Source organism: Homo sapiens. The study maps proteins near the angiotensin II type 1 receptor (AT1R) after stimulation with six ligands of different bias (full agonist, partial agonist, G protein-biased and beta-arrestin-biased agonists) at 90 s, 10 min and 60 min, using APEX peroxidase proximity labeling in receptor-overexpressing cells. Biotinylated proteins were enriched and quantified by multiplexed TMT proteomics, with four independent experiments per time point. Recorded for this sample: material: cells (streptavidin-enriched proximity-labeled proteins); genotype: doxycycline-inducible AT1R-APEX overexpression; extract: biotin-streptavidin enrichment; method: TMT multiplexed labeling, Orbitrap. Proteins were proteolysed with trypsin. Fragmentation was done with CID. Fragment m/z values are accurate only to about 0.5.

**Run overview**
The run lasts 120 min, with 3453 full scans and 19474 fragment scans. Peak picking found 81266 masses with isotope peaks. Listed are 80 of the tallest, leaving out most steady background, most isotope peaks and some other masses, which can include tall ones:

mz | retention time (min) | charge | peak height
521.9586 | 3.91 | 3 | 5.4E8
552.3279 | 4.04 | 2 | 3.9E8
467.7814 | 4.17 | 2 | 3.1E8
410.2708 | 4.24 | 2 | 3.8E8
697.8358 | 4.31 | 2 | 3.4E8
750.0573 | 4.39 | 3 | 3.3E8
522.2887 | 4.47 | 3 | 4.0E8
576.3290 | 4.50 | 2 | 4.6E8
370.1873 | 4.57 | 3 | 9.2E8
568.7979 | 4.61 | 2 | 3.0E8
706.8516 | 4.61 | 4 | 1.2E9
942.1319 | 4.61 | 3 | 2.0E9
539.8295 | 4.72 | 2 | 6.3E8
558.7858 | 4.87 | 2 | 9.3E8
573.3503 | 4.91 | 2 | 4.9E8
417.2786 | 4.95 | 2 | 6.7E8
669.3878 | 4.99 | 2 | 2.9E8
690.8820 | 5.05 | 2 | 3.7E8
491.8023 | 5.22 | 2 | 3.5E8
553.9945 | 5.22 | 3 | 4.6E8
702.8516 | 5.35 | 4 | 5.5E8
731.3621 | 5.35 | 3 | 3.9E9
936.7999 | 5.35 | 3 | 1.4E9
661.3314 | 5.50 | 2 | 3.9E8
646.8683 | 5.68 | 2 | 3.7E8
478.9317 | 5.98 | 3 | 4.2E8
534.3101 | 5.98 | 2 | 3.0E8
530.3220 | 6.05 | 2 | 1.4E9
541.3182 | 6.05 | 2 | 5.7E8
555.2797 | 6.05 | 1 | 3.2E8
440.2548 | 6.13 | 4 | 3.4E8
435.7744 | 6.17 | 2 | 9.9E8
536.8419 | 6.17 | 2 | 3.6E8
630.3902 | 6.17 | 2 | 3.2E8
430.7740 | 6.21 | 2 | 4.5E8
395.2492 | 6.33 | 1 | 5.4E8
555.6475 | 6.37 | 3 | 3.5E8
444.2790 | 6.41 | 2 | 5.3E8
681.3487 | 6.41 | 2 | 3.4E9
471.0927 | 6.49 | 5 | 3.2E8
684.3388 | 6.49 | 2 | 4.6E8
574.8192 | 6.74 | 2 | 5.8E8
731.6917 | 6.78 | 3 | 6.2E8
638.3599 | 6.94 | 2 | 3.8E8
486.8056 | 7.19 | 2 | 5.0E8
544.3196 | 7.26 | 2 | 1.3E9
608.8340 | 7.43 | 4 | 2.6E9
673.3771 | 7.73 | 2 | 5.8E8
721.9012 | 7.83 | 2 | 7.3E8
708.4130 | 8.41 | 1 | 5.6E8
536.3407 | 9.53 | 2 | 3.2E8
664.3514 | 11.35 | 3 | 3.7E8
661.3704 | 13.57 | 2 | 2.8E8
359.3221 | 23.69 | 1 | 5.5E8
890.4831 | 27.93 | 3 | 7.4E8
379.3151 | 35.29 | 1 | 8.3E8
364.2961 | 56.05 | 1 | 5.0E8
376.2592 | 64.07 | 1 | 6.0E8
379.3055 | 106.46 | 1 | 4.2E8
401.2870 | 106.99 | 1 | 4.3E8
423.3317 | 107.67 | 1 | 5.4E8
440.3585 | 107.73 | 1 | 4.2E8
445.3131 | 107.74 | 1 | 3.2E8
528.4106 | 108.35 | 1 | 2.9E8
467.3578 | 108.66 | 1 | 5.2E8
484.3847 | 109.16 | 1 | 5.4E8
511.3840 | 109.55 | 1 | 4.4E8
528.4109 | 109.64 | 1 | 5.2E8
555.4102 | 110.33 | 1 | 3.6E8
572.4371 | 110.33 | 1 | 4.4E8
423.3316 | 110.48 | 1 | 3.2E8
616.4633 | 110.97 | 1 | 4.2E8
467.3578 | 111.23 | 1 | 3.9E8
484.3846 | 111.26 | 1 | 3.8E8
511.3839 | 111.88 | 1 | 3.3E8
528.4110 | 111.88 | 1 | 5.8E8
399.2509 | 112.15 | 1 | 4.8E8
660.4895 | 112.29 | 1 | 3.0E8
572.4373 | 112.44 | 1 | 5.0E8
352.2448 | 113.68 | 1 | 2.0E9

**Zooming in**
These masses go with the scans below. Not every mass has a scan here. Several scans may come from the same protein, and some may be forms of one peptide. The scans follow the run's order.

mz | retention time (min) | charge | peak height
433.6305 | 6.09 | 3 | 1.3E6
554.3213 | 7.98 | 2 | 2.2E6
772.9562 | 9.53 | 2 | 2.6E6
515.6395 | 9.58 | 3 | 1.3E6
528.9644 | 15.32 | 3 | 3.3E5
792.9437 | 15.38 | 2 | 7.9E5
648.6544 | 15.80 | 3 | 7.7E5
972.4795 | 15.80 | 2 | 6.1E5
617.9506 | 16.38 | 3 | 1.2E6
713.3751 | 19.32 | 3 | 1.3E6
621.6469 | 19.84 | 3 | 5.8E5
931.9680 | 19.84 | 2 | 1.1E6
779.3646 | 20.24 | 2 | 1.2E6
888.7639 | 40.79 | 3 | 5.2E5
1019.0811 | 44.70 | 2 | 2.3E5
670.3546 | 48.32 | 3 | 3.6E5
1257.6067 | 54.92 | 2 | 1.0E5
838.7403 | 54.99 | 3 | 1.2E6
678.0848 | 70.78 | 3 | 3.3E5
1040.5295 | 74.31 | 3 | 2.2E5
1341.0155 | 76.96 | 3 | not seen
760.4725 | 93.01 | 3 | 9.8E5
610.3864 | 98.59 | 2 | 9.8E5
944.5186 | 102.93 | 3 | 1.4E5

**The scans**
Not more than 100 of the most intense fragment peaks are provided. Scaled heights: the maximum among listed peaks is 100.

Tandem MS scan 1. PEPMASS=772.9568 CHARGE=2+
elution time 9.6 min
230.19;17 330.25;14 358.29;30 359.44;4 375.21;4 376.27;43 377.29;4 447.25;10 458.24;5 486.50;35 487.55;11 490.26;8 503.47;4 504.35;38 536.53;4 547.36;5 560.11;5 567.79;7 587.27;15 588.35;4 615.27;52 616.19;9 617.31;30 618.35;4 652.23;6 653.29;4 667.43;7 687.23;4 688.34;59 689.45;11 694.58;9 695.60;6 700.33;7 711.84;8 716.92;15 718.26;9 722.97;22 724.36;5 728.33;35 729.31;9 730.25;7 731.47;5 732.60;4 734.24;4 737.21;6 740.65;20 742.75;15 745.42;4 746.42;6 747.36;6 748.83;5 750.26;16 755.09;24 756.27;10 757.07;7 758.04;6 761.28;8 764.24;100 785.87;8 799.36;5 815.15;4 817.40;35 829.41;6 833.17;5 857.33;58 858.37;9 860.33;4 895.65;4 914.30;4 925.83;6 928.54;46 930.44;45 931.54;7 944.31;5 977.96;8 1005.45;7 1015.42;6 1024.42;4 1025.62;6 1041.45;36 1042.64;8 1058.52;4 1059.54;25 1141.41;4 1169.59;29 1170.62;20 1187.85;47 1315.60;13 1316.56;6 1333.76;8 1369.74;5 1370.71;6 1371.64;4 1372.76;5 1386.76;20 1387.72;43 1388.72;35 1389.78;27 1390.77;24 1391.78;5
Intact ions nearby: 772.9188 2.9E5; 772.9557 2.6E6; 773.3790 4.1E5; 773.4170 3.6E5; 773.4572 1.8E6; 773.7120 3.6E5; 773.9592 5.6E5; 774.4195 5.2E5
Matched peaks:
- a1, 330.25
- b1 or y1-H2O, 358.29
- y1, 376.27
- y1 M+1, 377.29
- a2, 458.24
- b2 or y2-H2O, 486.50
- y2, 504.35
- a3, 587.27
- b3, 615.27
- b3 M+1, 616.19
- y3, 617.31
- y3 M+1, 618.35
- y4, 688.34
- y4 M+1, 689.45
- a4, 700.33
- b4, 728.33
- b4 M+1, 729.31
- prec-H2O^2, 764.24
- y5-H2O, 799.36
- y5, 817.40
- a5, 829.41
- b5, 857.33
- b5 M+1, 858.37
- b6, 928.54
- y6, 930.44
- y6 M+1, 931.54
- b7-NH3, 1024.42
- b7, 1041.45
- b7 M+1, 1042.64
- y7, 1059.54
- b8, 1169.59
- b8 M+1, 1170.62
- y8, 1187.85
Proposed peptides:
1. (+229.16)-QQELEALQK(+229.16), almost certain, 99%
Protein: Unconventional myosin-X (MYO10, Q9HD67)

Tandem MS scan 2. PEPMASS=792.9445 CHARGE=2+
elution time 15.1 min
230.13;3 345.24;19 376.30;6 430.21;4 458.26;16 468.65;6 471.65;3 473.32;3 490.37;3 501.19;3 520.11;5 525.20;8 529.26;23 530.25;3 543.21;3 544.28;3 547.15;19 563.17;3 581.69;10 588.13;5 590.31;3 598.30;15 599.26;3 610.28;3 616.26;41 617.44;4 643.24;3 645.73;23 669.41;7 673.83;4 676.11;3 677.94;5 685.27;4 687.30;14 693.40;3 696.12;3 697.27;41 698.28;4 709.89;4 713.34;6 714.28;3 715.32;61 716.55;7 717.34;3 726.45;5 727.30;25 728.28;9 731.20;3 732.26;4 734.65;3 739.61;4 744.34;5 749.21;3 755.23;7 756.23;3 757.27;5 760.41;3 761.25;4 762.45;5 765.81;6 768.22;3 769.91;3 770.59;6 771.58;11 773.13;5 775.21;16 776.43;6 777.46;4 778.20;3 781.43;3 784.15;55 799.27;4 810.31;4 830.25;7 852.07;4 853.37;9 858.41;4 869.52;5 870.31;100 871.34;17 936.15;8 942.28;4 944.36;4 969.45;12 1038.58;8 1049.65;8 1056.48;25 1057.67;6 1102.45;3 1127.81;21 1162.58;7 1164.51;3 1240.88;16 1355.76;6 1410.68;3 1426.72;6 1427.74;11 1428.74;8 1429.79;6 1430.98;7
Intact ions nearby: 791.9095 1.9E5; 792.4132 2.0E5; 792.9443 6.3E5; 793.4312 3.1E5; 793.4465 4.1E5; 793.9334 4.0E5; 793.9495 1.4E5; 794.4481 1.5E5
Matched peaks:
- b1, 345.24
- a2, 430.21
- b2, 458.26
- a3, 501.19
- b3, 529.26
- y5, 547.15
- b4-H2O, 598.30
- b4-H2O M+1, 599.26
- b4, 616.26
- b4 M+1, 617.44
- a5, 687.30
- b5-H2O, 697.27
- b5-H2O M+1, 698.28
- b5, 715.32
- prec-H2O^2, 784.15
- y8-NH3, 853.37
- y8, 870.31
- y8 M+1, 871.34
- y9, 969.45
- b8, 1038.58
- y10, 1056.48
- y10 M+1, 1057.67
- y11, 1127.81
- y12, 1240.88
- b12, 1410.68
Proposed peptides:
1. (+229.16)-DLASVPPELTASR, almost certain, 99%
Protein: Segment polarity protein dishevelled homolog DVL-3 (DVL3, Q92997)

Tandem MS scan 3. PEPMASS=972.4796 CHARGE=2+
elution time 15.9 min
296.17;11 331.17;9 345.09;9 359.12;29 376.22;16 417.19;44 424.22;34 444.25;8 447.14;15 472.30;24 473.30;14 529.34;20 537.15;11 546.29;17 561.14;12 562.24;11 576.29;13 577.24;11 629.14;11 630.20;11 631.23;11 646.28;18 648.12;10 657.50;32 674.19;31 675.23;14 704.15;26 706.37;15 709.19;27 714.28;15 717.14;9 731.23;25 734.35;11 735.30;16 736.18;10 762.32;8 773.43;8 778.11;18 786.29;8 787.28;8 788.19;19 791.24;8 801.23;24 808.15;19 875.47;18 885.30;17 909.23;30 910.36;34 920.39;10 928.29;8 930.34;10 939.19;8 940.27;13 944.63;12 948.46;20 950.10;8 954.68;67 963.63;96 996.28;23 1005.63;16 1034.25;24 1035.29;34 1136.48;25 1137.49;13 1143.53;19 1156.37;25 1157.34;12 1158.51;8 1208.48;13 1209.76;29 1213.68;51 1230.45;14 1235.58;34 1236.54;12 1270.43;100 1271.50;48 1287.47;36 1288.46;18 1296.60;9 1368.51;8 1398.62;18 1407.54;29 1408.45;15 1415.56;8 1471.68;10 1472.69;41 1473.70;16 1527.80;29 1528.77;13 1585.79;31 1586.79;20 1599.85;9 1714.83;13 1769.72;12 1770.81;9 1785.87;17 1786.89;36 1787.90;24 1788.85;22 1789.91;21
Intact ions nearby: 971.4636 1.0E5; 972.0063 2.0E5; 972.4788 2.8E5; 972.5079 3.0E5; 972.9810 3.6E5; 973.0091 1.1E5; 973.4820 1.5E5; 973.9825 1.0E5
Matched peaks:
- a1, 331.17
- b1, 359.12
- y4, 417.19
- a2, 444.25
- b2, 472.30
- b3, 529.34
- y5, 546.29
- b4, 657.50
- y6, 709.19
- b5, 714.28
- a6, 773.43
- y7-NH3, 791.24
- b6, 801.23
- y7, 808.15
- a7, 920.39
- b7-H2O, 930.34
- b7, 948.46
- prec-H2O^2, 963.63
- y9, 996.28
- b8, 1005.63
- b9, 1136.48
- b9 M+1, 1137.49
- y10, 1143.53
- y11, 1230.45
- b10, 1235.58
- b10 M+1, 1236.54
- y12, 1287.47
- y12 M+1, 1288.46
- b11, 1398.62
- y13, 1415.56
- y14, 1472.69
- y14 M+1, 1473.70
- b12, 1527.80
- b12 M+1, 1528.77
- y15, 1585.79
- y15 M+1, 1586.79
- b15, 1769.72
- b15 M+1, 1770.81
Proposed peptides:
1. (+229.16)-ELGQGSFGMVYEGNAR, almost certain, 99%
Protein: Insulin receptor (INSR, P06213)

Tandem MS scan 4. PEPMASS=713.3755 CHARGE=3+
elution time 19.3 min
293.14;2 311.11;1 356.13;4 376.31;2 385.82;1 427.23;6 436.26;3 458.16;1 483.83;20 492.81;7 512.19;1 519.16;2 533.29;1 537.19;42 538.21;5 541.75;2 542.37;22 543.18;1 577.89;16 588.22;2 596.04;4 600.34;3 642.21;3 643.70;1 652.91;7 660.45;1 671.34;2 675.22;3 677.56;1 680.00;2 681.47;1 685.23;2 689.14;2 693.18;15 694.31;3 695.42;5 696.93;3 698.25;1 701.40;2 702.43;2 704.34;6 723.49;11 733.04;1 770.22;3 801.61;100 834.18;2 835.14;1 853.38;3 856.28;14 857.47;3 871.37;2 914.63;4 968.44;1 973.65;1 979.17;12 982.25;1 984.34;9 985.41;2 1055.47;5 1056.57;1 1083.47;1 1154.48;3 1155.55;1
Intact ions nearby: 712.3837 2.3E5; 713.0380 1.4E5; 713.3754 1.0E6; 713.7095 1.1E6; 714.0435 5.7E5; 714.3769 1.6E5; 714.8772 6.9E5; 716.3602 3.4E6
Matched peaks:
- b8-H2O^2, 483.83
- y4, 537.19
- y4 M+1, 538.21
- b9^2, 542.37
- y9^2 or b10^2, 577.89
- b4, 600.34
- b5, 671.34
- y5-H2O, 675.22
- y5, 693.18
- y5 M+1, 694.31
- b12^2, 723.49
- b13^2, 801.61
- y6, 856.28
- y6 M+1, 857.47
- b15^2, 914.63
- b16^2, 979.17
- y7, 984.34
- y7 M+1, 985.41
- y8, 1055.47
- y8 M+1, 1056.57
Proposed peptides:
1. (+229.16)-NAGQAVTIVAQYRPEEY, almost certain, 99%
Protein: Disks large homolog 1 (DLG1, Q12959)

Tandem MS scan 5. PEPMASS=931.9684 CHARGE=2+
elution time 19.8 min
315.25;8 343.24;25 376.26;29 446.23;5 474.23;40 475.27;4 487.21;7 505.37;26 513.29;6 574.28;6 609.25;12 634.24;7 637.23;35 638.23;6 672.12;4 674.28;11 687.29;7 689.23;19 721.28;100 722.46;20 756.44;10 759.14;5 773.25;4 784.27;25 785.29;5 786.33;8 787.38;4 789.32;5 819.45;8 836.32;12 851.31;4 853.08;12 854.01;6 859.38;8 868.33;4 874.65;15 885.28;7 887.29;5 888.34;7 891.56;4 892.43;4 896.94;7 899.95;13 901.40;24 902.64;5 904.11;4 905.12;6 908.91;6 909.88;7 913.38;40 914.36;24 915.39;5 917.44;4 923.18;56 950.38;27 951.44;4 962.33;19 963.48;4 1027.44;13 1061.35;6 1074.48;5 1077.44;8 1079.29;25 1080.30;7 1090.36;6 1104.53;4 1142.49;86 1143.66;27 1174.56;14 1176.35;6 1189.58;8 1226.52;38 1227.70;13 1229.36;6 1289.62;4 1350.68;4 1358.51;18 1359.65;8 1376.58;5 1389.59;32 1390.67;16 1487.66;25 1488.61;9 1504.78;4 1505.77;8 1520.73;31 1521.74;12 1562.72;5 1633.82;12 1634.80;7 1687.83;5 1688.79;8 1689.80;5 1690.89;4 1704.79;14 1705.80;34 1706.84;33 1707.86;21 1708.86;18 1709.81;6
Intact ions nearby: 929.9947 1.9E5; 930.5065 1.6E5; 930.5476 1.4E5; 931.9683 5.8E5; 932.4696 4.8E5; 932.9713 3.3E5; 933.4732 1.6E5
Matched peaks:
- a1, 315.25
- b1, 343.24
- y1, 376.26
- a2, 446.23
- b2, 474.23
- b2 M+1, 475.27
- y2-H2O, 487.21
- y2, 505.37
- a3, 609.25
- y3, 634.24
- b3, 637.23
- b3 M+1, 638.23
- y4, 721.28
- y4 M+1, 722.46
- a4, 756.44
- b4, 784.27
- b4 M+1, 785.29
- y5, 836.32
- b5, 913.38
- b5 M+1, 914.36
- prec-H2O^2, 923.18
- y6, 950.38
- y6 M+1, 951.44
- b6, 1027.44
- y7-H2O, 1061.35
- b7, 1142.49
- b7 M+1, 1143.66
- y8, 1226.52
- y8 M+1, 1227.70
- b9, 1358.51
- b9 M+1, 1359.65
- y9, 1389.59
- y9 M+1, 1390.67
- b10, 1487.66
- b10 M+1, 1488.61
- y10, 1520.73
- y10 M+1, 1521.74
Proposed peptides:
1. (+229.16)-LMYFENDSEEK(+229.16), almost certain, 99%
Protein: Unconventional myosin-X (MYO10, Q9HD67)

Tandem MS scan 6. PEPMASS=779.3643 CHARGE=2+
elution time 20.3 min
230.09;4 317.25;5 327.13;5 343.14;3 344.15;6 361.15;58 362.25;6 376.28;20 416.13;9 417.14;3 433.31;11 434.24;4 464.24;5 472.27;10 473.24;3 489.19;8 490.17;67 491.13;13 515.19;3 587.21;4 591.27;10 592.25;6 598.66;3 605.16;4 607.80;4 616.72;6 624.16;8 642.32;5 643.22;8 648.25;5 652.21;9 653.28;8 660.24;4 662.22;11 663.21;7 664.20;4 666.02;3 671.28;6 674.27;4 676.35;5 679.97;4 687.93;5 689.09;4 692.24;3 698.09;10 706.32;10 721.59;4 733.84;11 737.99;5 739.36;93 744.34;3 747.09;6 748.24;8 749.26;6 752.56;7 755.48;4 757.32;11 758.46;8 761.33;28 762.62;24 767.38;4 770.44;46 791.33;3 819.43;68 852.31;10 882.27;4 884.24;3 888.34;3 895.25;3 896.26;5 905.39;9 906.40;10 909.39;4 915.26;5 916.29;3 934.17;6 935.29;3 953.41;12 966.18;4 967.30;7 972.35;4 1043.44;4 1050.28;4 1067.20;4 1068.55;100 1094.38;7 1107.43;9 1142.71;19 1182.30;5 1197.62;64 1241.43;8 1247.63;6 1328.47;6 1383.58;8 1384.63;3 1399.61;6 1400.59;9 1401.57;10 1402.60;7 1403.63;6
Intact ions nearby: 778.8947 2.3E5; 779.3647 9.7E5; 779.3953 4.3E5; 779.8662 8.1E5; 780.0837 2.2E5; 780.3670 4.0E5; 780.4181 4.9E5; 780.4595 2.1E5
Matched peaks:
- b1, 317.25
- y2-H2O, 343.14
- y2-NH3, 344.15
- y2, 361.15
- y2 M+1, 362.25
- b2, 464.24
- y3-H2O, 472.27
- y3, 490.17
- y3 M+1, 491.13
- y4-H2O, 587.21
- y4, 605.16
- b3, 624.16
- y5, 706.32
- b4, 739.36
- prec-H2O^2, 770.44
- y6, 819.43
- b5, 852.31
- b6, 953.41
- b7, 1068.55
- y8, 1094.38
- b8, 1197.62
- y9, 1241.43
- b9, 1383.58
- b9 M+1, 1384.63
Proposed peptides:
1. (+229.16)-SFC(+57.02)DLTDEWR, almost certain, 99%
Protein: Interferon alpha/beta receptor 2 (IFNAR2, P48551)

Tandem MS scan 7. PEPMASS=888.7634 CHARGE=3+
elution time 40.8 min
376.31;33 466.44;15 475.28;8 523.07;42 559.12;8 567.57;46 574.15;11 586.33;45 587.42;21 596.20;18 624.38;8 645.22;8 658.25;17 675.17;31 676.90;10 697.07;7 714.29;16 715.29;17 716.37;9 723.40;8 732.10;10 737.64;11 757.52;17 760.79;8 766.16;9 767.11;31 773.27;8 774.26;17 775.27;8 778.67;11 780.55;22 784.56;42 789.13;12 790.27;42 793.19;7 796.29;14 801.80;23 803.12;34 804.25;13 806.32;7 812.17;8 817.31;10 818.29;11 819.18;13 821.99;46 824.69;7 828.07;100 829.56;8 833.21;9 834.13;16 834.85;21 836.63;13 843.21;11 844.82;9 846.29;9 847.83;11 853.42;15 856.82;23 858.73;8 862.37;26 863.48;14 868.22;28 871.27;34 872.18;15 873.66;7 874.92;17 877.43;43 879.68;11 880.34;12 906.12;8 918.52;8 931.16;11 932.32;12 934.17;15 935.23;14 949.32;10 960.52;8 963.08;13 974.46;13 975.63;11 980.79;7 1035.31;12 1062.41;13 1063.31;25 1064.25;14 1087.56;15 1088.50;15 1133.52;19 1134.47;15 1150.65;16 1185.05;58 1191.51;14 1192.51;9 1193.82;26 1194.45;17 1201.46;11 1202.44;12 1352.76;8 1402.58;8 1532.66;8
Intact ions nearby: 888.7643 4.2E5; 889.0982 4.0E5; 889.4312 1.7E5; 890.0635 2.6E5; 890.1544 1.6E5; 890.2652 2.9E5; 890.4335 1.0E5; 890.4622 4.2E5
Matched peaks:
- b8^2, 475.28
- b12^2, 624.38
- b5, 658.25
- b13^2, 675.17
- b6, 715.29
- b6 M+1, 716.37
- b14-H2O^2, 723.40
- b15-H2O^2, 780.55
- y16^2, 801.80
- y8, 853.42
- y17^2, 858.73
- b7, 862.37
- b7 M+1, 863.48
- b8, 949.32
- b18^2, 963.08
- b9, 1062.41
- y10, 1087.56
- b10, 1133.52
- b10 M+1, 1134.47
- b23^2, 1193.82
- y11, 1201.46
Proposed peptides:
1. (+229.16)-GNSGLGFSIAGGTDNPHIGDDSSIF, almost certain, 99%
Protein: Disks large homolog 1 (DLG1, Q12959)

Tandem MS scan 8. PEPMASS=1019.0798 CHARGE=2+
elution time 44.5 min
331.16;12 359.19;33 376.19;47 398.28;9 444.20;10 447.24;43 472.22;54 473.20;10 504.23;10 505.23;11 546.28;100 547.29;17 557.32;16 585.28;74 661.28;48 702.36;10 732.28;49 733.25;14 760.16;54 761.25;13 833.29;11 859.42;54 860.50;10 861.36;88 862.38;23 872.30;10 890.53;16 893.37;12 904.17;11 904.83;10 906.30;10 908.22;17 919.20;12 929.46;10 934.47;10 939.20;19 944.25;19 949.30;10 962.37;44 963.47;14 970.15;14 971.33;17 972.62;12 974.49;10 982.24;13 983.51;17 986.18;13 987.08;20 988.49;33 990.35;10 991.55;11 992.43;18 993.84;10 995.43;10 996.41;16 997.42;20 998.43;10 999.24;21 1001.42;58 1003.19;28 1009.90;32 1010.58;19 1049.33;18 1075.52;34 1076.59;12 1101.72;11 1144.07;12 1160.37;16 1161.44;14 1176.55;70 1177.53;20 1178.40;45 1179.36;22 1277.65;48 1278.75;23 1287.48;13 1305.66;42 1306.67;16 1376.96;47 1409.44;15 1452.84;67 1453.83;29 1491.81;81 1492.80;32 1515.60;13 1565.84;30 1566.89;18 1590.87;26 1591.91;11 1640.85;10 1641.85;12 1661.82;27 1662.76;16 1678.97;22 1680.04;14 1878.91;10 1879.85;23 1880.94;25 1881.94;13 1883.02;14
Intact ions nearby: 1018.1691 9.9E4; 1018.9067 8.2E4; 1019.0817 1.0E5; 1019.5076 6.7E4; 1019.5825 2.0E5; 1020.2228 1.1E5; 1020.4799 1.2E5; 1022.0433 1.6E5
Matched peaks:
- a1, 331.16
- b1, 359.19
- y1, 376.19
- a2, 444.20
- y2, 447.24
- b2, 472.22
- b2 M+1, 473.20
- y3, 546.28
- y3 M+1, 547.29
- a3, 557.32
- b3, 585.28
- y4, 661.28
- b4, 732.28
- b4 M+1, 733.25
- y6, 859.42
- y6 M+1, 860.50
- b5, 861.36
- b5 M+1, 862.38
- a6, 934.47
- b6, 962.37
- b6 M+1, 963.47
- y7, 988.49
- prec-H2O^2, 1009.90
- y8, 1075.52
- y8 M+1, 1076.59
- y9, 1176.55
- y9 M+1, 1177.53
- b8, 1178.40
- b8 M+1, 1179.36
- b9, 1277.65
- b9 M+1, 1278.75
- y10, 1305.66
- y10 M+1, 1306.67
- y11, 1452.84
- y11 M+1, 1453.83
- b11, 1491.81
- b11 M+1, 1492.80
- y12, 1565.84
- y12 M+1, 1566.89
- b12, 1590.87
- b12 M+1, 1591.91
- b13, 1661.82
- b13 M+1, 1662.76
- y13, 1678.97
- y13 M+1, 1680.04
Proposed peptides:
1. (+229.16)-ELLFETSEVVDVAK(+229.16), almost certain, 99%
Protein: Unconventional myosin-X (MYO10, Q9HD67)

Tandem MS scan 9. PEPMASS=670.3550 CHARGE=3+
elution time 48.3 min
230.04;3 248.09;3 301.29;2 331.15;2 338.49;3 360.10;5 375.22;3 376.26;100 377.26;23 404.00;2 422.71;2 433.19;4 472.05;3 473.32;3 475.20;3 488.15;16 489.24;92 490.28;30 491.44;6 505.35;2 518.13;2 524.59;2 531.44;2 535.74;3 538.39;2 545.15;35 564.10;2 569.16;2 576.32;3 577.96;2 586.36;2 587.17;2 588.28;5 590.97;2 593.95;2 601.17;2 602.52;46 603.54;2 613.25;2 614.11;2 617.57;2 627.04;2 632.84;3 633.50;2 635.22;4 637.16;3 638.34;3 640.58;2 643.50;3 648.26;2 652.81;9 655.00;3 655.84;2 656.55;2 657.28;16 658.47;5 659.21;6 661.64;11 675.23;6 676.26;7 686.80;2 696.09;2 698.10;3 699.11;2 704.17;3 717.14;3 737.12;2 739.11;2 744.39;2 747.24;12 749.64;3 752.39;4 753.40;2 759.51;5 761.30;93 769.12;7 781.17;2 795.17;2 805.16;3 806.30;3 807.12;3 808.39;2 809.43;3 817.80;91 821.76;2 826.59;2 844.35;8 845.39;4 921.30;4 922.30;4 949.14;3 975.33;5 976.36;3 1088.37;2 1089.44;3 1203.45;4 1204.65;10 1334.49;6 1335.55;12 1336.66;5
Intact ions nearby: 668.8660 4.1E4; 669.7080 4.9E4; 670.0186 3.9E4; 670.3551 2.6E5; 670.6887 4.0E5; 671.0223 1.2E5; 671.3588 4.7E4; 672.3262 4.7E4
Matched peaks:
- y1, 376.26
- y1 M+1, 377.26
- b6^2, 488.15
- y2, 489.24
- y2 M+1, 490.28
- b7^2, 545.15
- b3, 587.17
- b8^2, 602.52
- y3-H2O, 657.28
- y3-H2O M+1, 658.47
- b10^2, 761.30
- b11^2, 817.80
- b5, 844.35
- b5 M+1, 845.39
- b6, 975.33
- b6 M+1, 976.36
- b7, 1088.37
- b8, 1203.45
- b9, 1334.49
Proposed peptides:
1. (+229.16)-VEEEQMLDMWIK(+229.16), almost certain, 99%
Protein: Unconventional myosin-X (MYO10, Q9HD67)

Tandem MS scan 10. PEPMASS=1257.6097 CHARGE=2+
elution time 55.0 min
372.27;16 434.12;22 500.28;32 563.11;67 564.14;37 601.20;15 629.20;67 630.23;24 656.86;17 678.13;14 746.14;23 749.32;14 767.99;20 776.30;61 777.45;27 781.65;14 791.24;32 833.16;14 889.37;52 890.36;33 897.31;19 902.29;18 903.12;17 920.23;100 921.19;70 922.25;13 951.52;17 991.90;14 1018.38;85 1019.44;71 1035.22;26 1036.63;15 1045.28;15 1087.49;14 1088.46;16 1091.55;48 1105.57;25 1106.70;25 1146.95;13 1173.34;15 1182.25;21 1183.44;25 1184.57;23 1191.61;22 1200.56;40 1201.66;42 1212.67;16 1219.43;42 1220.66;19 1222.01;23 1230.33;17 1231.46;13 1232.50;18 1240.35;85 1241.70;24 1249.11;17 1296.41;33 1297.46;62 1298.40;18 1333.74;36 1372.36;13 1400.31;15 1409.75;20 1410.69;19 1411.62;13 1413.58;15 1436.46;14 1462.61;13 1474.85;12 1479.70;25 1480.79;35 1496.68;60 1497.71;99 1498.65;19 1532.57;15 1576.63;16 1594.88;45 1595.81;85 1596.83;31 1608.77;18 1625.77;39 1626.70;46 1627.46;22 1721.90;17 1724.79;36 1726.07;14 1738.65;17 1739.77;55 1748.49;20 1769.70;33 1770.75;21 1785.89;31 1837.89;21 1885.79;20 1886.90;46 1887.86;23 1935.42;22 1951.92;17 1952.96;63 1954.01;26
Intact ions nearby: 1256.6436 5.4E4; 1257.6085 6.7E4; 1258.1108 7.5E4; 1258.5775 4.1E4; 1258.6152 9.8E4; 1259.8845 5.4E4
Matched peaks:
- b2, 372.27
- y3, 434.12
- b3, 500.28
- y4, 563.11
- a4, 601.20
- b4, 629.20
- b4 M+1, 630.23
- y5, 678.13
- b5, 776.30
- b5 M+1, 777.45
- y6, 791.24
- b6, 889.37
- b6 M+1, 890.36
- y7-H2O, 902.29
- y7, 920.23
- y7 M+1, 921.19
- b7, 1018.38
- y8, 1035.22
- b8-H2O, 1087.49
- b8-NH3, 1088.46
- b8, 1105.57
- y9, 1182.25
- b9-H2O, 1200.56
- y10, 1296.41
- y11, 1409.75
- y11 M+1, 1410.69
- b11-NH3, 1462.61
- b11, 1479.70
- y12, 1496.68
- b12-H2O, 1576.63
- b12, 1594.88
- y13, 1625.77
- y13 M+1, 1626.70
- y14, 1738.65
- y15, 1885.79
- b15, 1951.92
Proposed peptides:
1. (+229.16)-AAQEFLESLNFDEIDEC(+57.02)VR, almost certain, 99%
Protein: Unconventional myosin-X (MYO10, Q9HD67)

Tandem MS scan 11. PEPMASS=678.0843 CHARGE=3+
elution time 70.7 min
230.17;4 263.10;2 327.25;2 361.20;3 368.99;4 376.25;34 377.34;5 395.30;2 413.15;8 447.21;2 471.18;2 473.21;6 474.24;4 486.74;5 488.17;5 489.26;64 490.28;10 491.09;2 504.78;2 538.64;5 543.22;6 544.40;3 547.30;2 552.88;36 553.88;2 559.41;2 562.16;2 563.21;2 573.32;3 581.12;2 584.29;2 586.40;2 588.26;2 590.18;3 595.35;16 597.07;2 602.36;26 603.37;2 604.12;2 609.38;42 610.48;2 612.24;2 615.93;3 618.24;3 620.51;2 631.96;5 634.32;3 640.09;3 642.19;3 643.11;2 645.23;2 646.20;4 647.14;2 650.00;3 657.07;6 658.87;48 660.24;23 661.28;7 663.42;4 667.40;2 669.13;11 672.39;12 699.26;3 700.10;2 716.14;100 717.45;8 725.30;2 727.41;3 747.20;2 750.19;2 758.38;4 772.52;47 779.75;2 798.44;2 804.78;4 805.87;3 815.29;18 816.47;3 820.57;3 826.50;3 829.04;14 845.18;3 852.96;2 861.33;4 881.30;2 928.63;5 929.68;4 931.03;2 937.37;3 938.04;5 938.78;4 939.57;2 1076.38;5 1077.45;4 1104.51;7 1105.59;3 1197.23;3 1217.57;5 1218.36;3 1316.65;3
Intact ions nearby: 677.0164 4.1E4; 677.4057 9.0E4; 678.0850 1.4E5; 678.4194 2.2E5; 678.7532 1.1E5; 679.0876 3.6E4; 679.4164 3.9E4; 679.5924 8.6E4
Matched peaks:
- b1, 361.20
- y1, 376.25
- y1 M+1, 377.34
- b6^2, 488.17
- y2, 489.26
- y2 M+1, 490.28
- b7^2, 552.88
- y3, 602.36
- y3 M+1, 603.37
- b8^2, 609.38
- b9^2, 658.87
- prec-H2O^3, 672.39
- b10^2, 716.14
- y11^2, 758.38
- b11^2, 772.52
- y5-NH3, 798.44
- y5, 815.29
- y5 M+1, 816.47
- b12^2, 829.04
- y6, 928.63
- y6 M+1, 929.68
- b7, 1104.51
- b7 M+1, 1105.59
- b8, 1217.57
- b9, 1316.65
Proposed peptides:
1. (+229.16)-MRPTFLEIVNLLK(+229.16), almost certain, 99%
Protein: Insulin receptor (INSR, P06213)

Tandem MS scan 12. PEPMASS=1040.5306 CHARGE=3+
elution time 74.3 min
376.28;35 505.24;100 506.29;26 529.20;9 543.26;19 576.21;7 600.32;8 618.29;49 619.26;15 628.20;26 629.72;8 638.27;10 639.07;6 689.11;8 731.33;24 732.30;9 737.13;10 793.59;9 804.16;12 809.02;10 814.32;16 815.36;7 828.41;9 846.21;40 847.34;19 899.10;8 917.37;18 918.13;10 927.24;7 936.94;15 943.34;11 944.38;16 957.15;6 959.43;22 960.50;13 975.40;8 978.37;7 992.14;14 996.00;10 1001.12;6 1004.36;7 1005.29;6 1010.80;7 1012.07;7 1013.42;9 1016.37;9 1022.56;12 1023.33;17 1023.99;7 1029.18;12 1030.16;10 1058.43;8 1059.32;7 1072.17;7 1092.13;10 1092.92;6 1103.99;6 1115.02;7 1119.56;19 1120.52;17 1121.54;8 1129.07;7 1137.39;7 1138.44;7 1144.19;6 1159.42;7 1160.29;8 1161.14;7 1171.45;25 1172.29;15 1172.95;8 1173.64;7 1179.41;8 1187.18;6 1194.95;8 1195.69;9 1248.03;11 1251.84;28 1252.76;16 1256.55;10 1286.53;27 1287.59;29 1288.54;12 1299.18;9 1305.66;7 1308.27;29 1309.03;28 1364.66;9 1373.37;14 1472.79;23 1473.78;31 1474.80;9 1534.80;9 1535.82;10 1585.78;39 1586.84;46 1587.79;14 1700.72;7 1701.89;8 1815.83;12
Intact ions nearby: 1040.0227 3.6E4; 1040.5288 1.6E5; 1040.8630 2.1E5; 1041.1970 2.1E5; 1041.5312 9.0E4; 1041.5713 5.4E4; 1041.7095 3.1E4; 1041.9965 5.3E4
Matched peaks:
- y1, 376.28
- y2, 505.24
- y2 M+1, 506.29
- b3, 529.20
- y3, 618.29
- y3 M+1, 619.26
- b4, 628.20
- y4, 731.33
- y4 M+1, 732.30
- b11^2, 793.59
- b5, 814.32
- b5 M+1, 815.36
- y5-H2O, 828.41
- y5, 846.21
- y5 M+1, 847.34
- b13-H2O^2, 899.10
- y13^2, 917.37
- b6, 943.34
- y6, 959.43
- y6 M+1, 960.50
- y14^2, 975.40
- b15-H2O^2, 992.14
- b15^2, 1001.12
- y15-H2O^2, 1022.56
- b7, 1058.43
- y7, 1119.56
- y7 M+1, 1120.52
- b17^2, 1137.39
- b8, 1171.45
- b8 M+1, 1172.29
- b18^2, 1194.95
- b19^2, 1251.84
- b9, 1286.53
- b20-H2O^2, 1299.18
- y9, 1305.66
- b20^2, 1308.27
- b10, 1472.79
- y11, 1534.80
- y11 M+1, 1535.82
- b11, 1585.78
- b11 M+1, 1586.84
- b12, 1700.72
- b12 M+1, 1701.89
Proposed peptides:
1. (+229.16)-EGLVWEDIDWIDNGEC(+57.02)LDLIEK(+229.16), almost certain, 99%
Protein: Unconventional myosin-X (MYO10, Q9HD67)

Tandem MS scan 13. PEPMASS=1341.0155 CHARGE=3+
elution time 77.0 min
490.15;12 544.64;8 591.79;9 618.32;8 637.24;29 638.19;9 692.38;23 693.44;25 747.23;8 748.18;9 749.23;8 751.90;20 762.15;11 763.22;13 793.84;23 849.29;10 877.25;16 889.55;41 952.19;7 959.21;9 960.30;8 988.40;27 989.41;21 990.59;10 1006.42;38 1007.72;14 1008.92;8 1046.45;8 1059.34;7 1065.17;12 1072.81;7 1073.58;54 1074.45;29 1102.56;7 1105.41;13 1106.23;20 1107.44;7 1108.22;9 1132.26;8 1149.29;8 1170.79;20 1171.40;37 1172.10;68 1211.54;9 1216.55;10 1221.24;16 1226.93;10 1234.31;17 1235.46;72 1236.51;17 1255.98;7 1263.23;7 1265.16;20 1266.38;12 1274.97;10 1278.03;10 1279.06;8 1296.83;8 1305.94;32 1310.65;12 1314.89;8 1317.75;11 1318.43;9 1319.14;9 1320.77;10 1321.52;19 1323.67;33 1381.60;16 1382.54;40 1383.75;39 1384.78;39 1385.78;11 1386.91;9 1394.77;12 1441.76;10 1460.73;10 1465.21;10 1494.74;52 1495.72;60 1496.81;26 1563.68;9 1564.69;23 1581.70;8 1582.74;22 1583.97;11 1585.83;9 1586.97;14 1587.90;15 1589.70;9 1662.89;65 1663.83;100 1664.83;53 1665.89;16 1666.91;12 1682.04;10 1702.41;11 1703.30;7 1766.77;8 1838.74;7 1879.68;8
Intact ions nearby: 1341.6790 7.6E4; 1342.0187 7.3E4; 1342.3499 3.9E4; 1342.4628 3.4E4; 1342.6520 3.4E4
Matched peaks:
- y2 or b2, 490.15
- y3, 637.24
- y3 M+1, 638.19
- y10^2, 692.38
- b4 or b10^2, 748.18
- b5, 877.25
- y5, 889.55
- y6 or b6-H2O, 988.40
- b6, 1006.42
- y17^2, 1072.81
- b7, 1105.41
- y19^2, 1171.40
- b8-H2O, 1216.55
- b21-H2O^2, 1310.65
- y22^2, 1320.77
- b9, 1381.60
- b24^2, 1460.73
- b10, 1494.74
- b10 M+1, 1495.72
- b11-H2O or y26-H2O^2, 1563.68
- b11, 1581.70
- y12, 1585.83
- b12-H2O, 1662.89
- y29^2 or b29^2, 1766.77
Proposed peptides:
1. (+229.16)-IFEEEEVEFISVPVPEFADSDPANIVHDFNK(+229.16), almost certain, 99%
Protein: Integral membrane protein 2B (ITM2B, Q9Y287)

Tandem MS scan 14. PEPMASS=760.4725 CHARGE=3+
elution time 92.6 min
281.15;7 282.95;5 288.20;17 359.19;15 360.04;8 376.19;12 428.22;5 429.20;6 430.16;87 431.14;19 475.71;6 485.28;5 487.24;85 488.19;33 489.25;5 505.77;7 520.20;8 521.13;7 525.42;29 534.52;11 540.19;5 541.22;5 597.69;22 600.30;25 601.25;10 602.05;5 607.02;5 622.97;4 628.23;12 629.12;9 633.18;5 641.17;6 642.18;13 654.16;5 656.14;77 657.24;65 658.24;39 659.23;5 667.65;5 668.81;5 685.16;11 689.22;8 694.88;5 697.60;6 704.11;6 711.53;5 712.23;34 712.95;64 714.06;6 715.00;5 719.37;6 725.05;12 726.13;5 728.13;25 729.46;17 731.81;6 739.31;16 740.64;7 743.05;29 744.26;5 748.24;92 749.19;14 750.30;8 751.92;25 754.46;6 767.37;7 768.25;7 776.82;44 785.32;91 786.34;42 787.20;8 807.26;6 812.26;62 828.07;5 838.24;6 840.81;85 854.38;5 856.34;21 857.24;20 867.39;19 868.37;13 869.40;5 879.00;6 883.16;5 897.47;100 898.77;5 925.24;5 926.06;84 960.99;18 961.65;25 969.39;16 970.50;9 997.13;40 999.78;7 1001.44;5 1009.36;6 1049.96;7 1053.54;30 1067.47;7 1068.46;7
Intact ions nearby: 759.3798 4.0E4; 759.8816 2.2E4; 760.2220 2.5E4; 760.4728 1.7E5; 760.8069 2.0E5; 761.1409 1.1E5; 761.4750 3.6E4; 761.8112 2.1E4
Matched peaks:
- y2, 288.20
- y3, 359.19
- b2, 429.20
- y4, 430.16
- y4 M+1, 431.14
- y5, 487.24
- y5 M+1, 488.19
- y12^2 or b8^2, 534.52
- y6, 600.30
- y6 M+1, 601.25
- b11^2 or y15^2, 656.14
- b12^2, 712.95
- b13^2, 748.24
- b14^2, 776.82
- y9, 785.32
- y9 M+1, 786.34
- b15^2, 812.26
- b16^2, 840.81
- y10, 856.34
- b6, 867.39
- b6 M+1, 868.37
- b17^2, 897.47
- y20^2 or b18^2, 926.06
- b19^2, 960.99
- y21^2, 961.65
- y11, 969.39
- y11 M+1, 970.50
- b21^2, 1053.54
- y12, 1068.46
Proposed peptides:
1. (+229.16)-QALVLLTVSGVLAGAGLGAALR, almost certain, 99%
Protein: Neutral amino acid transporter A (SLC1A4, P43007)

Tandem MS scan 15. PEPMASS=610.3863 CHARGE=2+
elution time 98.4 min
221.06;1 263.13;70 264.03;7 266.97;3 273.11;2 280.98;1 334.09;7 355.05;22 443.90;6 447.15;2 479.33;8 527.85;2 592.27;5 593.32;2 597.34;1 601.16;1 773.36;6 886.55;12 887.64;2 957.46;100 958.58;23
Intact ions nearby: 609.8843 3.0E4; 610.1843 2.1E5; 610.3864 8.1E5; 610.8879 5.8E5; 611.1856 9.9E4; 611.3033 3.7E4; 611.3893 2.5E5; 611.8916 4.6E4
Matched peaks:
- y2, 263.13
- y3, 334.09
- b5, 773.36
- b6, 886.55
- b6 M+1, 887.64
- b7, 957.46
- b7 M+1, 958.58
Proposed peptides:
1. (+229.16)-FLLGLLAPF, more likely than not, 80%
Protein: Neutral amino acid transporter A (SLC1A4, P43007), if the peptide is right

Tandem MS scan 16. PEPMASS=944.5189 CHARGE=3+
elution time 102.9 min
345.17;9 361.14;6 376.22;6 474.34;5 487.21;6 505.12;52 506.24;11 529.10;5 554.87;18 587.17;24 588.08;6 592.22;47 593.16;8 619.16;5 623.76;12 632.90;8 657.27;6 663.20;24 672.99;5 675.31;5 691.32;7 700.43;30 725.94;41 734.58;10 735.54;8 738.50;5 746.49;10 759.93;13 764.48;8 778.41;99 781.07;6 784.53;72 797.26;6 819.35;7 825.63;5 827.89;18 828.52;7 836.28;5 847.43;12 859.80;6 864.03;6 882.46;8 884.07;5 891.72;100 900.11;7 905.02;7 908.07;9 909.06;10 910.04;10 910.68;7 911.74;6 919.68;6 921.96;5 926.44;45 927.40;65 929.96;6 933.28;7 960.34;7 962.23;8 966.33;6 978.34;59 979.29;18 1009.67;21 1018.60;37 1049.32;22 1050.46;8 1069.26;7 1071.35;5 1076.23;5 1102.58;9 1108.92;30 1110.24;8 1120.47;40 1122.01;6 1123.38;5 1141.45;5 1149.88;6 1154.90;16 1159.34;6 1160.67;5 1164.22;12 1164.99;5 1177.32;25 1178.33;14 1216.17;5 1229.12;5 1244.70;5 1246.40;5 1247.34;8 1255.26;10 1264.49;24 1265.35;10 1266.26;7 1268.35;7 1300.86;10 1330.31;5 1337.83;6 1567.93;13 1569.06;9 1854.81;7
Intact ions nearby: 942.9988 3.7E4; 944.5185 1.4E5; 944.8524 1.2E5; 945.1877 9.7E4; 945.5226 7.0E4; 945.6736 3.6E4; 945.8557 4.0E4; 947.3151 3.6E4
Matched peaks:
- y3, 345.17
- b1, 361.14
- b2, 474.34
- y4-H2O, 487.21
- y4, 505.12
- y4 M+1, 506.24
- b8^2, 554.87
- b3, 587.17
- b3 M+1, 588.08
- y5, 592.22
- y5 M+1, 593.16
- y13-H2O^2, 623.76
- y13^2, 632.90
- y6, 663.20
- b4, 700.43
- y7, 778.41
- b12^2, 784.53
- b5, 797.26
- b13^2, 827.89
- b14-H2O^2, 847.43
- b15^2 or y8, 891.72
- b6, 910.68
- b16^2, 927.40
- y9-H2O, 960.34
- b17-H2O^2, 962.23
- y9, 978.34
- y9 M+1, 979.29
- b7, 1009.67
- y10, 1049.32
- y10 M+1, 1050.46
- b19-H2O^2, 1076.23
- y11-H2O, 1102.58
- y11, 1120.47
- b21^2, 1164.22
- y12, 1177.32
- y12 M+1, 1178.33
- y13, 1264.49
- y13 M+1, 1265.35
- b23^2, 1300.86
- b12, 1567.93
- b12 M+1, 1569.06
Proposed peptides:
1. (+229.16)-MIILPLVVC(+57.02)SLVSGAASLDASC(+57.02)LGR, almost certain, 99%
Protein: Neutral amino acid transporter A (SLC1A4, P43007)

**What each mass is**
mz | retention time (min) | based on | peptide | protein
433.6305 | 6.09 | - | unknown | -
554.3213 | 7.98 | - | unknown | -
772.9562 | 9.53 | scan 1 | (+229.16)-QQELEALQK(+229.16) | MYO10
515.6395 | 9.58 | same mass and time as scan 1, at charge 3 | (+229.16)-QQELEALQK(+229.16) | MYO10
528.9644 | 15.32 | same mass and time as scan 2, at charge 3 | (+229.16)-DLASVPPELTASR | DVL3
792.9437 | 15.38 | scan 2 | (+229.16)-DLASVPPELTASR | DVL3
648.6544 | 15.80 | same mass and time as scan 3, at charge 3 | (+229.16)-ELGQGSFGMVYEGNAR | INSR
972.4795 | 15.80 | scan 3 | (+229.16)-ELGQGSFGMVYEGNAR | INSR
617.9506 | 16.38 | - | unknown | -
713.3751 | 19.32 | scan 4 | (+229.16)-NAGQAVTIVAQYRPEEY | DLG1
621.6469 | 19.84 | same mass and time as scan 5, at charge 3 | (+229.16)-LMYFENDSEEK(+229.16) | MYO10
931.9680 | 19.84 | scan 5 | (+229.16)-LMYFENDSEEK(+229.16) | MYO10
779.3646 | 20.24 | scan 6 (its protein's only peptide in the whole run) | (+229.16)-SFC(+57.02)DLTDEWR | IFNAR2 (rests on one peptide)
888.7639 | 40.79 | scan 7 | (+229.16)-GNSGLGFSIAGGTDNPHIGDDSSIF | DLG1
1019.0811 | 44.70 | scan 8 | (+229.16)-ELLFETSEVVDVAK(+229.16) | MYO10
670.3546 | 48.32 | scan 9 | (+229.16)-VEEEQMLDMWIK(+229.16) | MYO10
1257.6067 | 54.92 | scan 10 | (+229.16)-AAQEFLESLNFDEIDEC(+57.02)VR | MYO10
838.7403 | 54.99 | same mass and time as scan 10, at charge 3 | (+229.16)-AAQEFLESLNFDEIDEC(+57.02)VR | MYO10
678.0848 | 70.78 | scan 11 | (+229.16)-MRPTFLEIVNLLK(+229.16) | INSR
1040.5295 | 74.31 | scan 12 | (+229.16)-EGLVWEDIDWIDNGEC(+57.02)LDLIEK(+229.16) | MYO10
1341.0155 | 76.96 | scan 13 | (+229.16)-IFEEEEVEFISVPVPEFADSDPANIVHDFNK(+229.16) | ITM2B
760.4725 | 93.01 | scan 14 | (+229.16)-QALVLLTVSGVLAGAGLGAALR | SLC1A4
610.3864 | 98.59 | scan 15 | (+229.16)-FLLGLLAPF (uncertain) | SLC1A4, if the peptide is right
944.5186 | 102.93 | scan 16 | (+229.16)-MIILPLVVC(+57.02)SLVSGAASLDASC(+57.02)LGR | SLC1A4

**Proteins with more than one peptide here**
- Scans 1, 5, 8, 9, 10 and 12: 6 peptides of Unconventional myosin-X (MYO10, Q9HD67). These scans cover residues 477-498, 859-867, 937-955, 1246-1256, 1903-1914 and 2018-2031 of its 2058 residues.
- Scans 3 and 11: 2 peptides of Insulin receptor (INSR, P06213). These scans cover residues 1028-1043 and 1279-1291 of its 1382 residues.
- Scans 4 and 7: 2 peptides of Disks large homolog 1 (DLG1, Q12959). These scans cover residues 230-254 and 534-550 of its 904 residues.
- Scans 14 and 16: 2 peptides of Neutral amino acid transporter A (SLC1A4, P43007). These scans cover residues 42-63 and 88-112 of its 532 residues. Scan 15 may belong here too.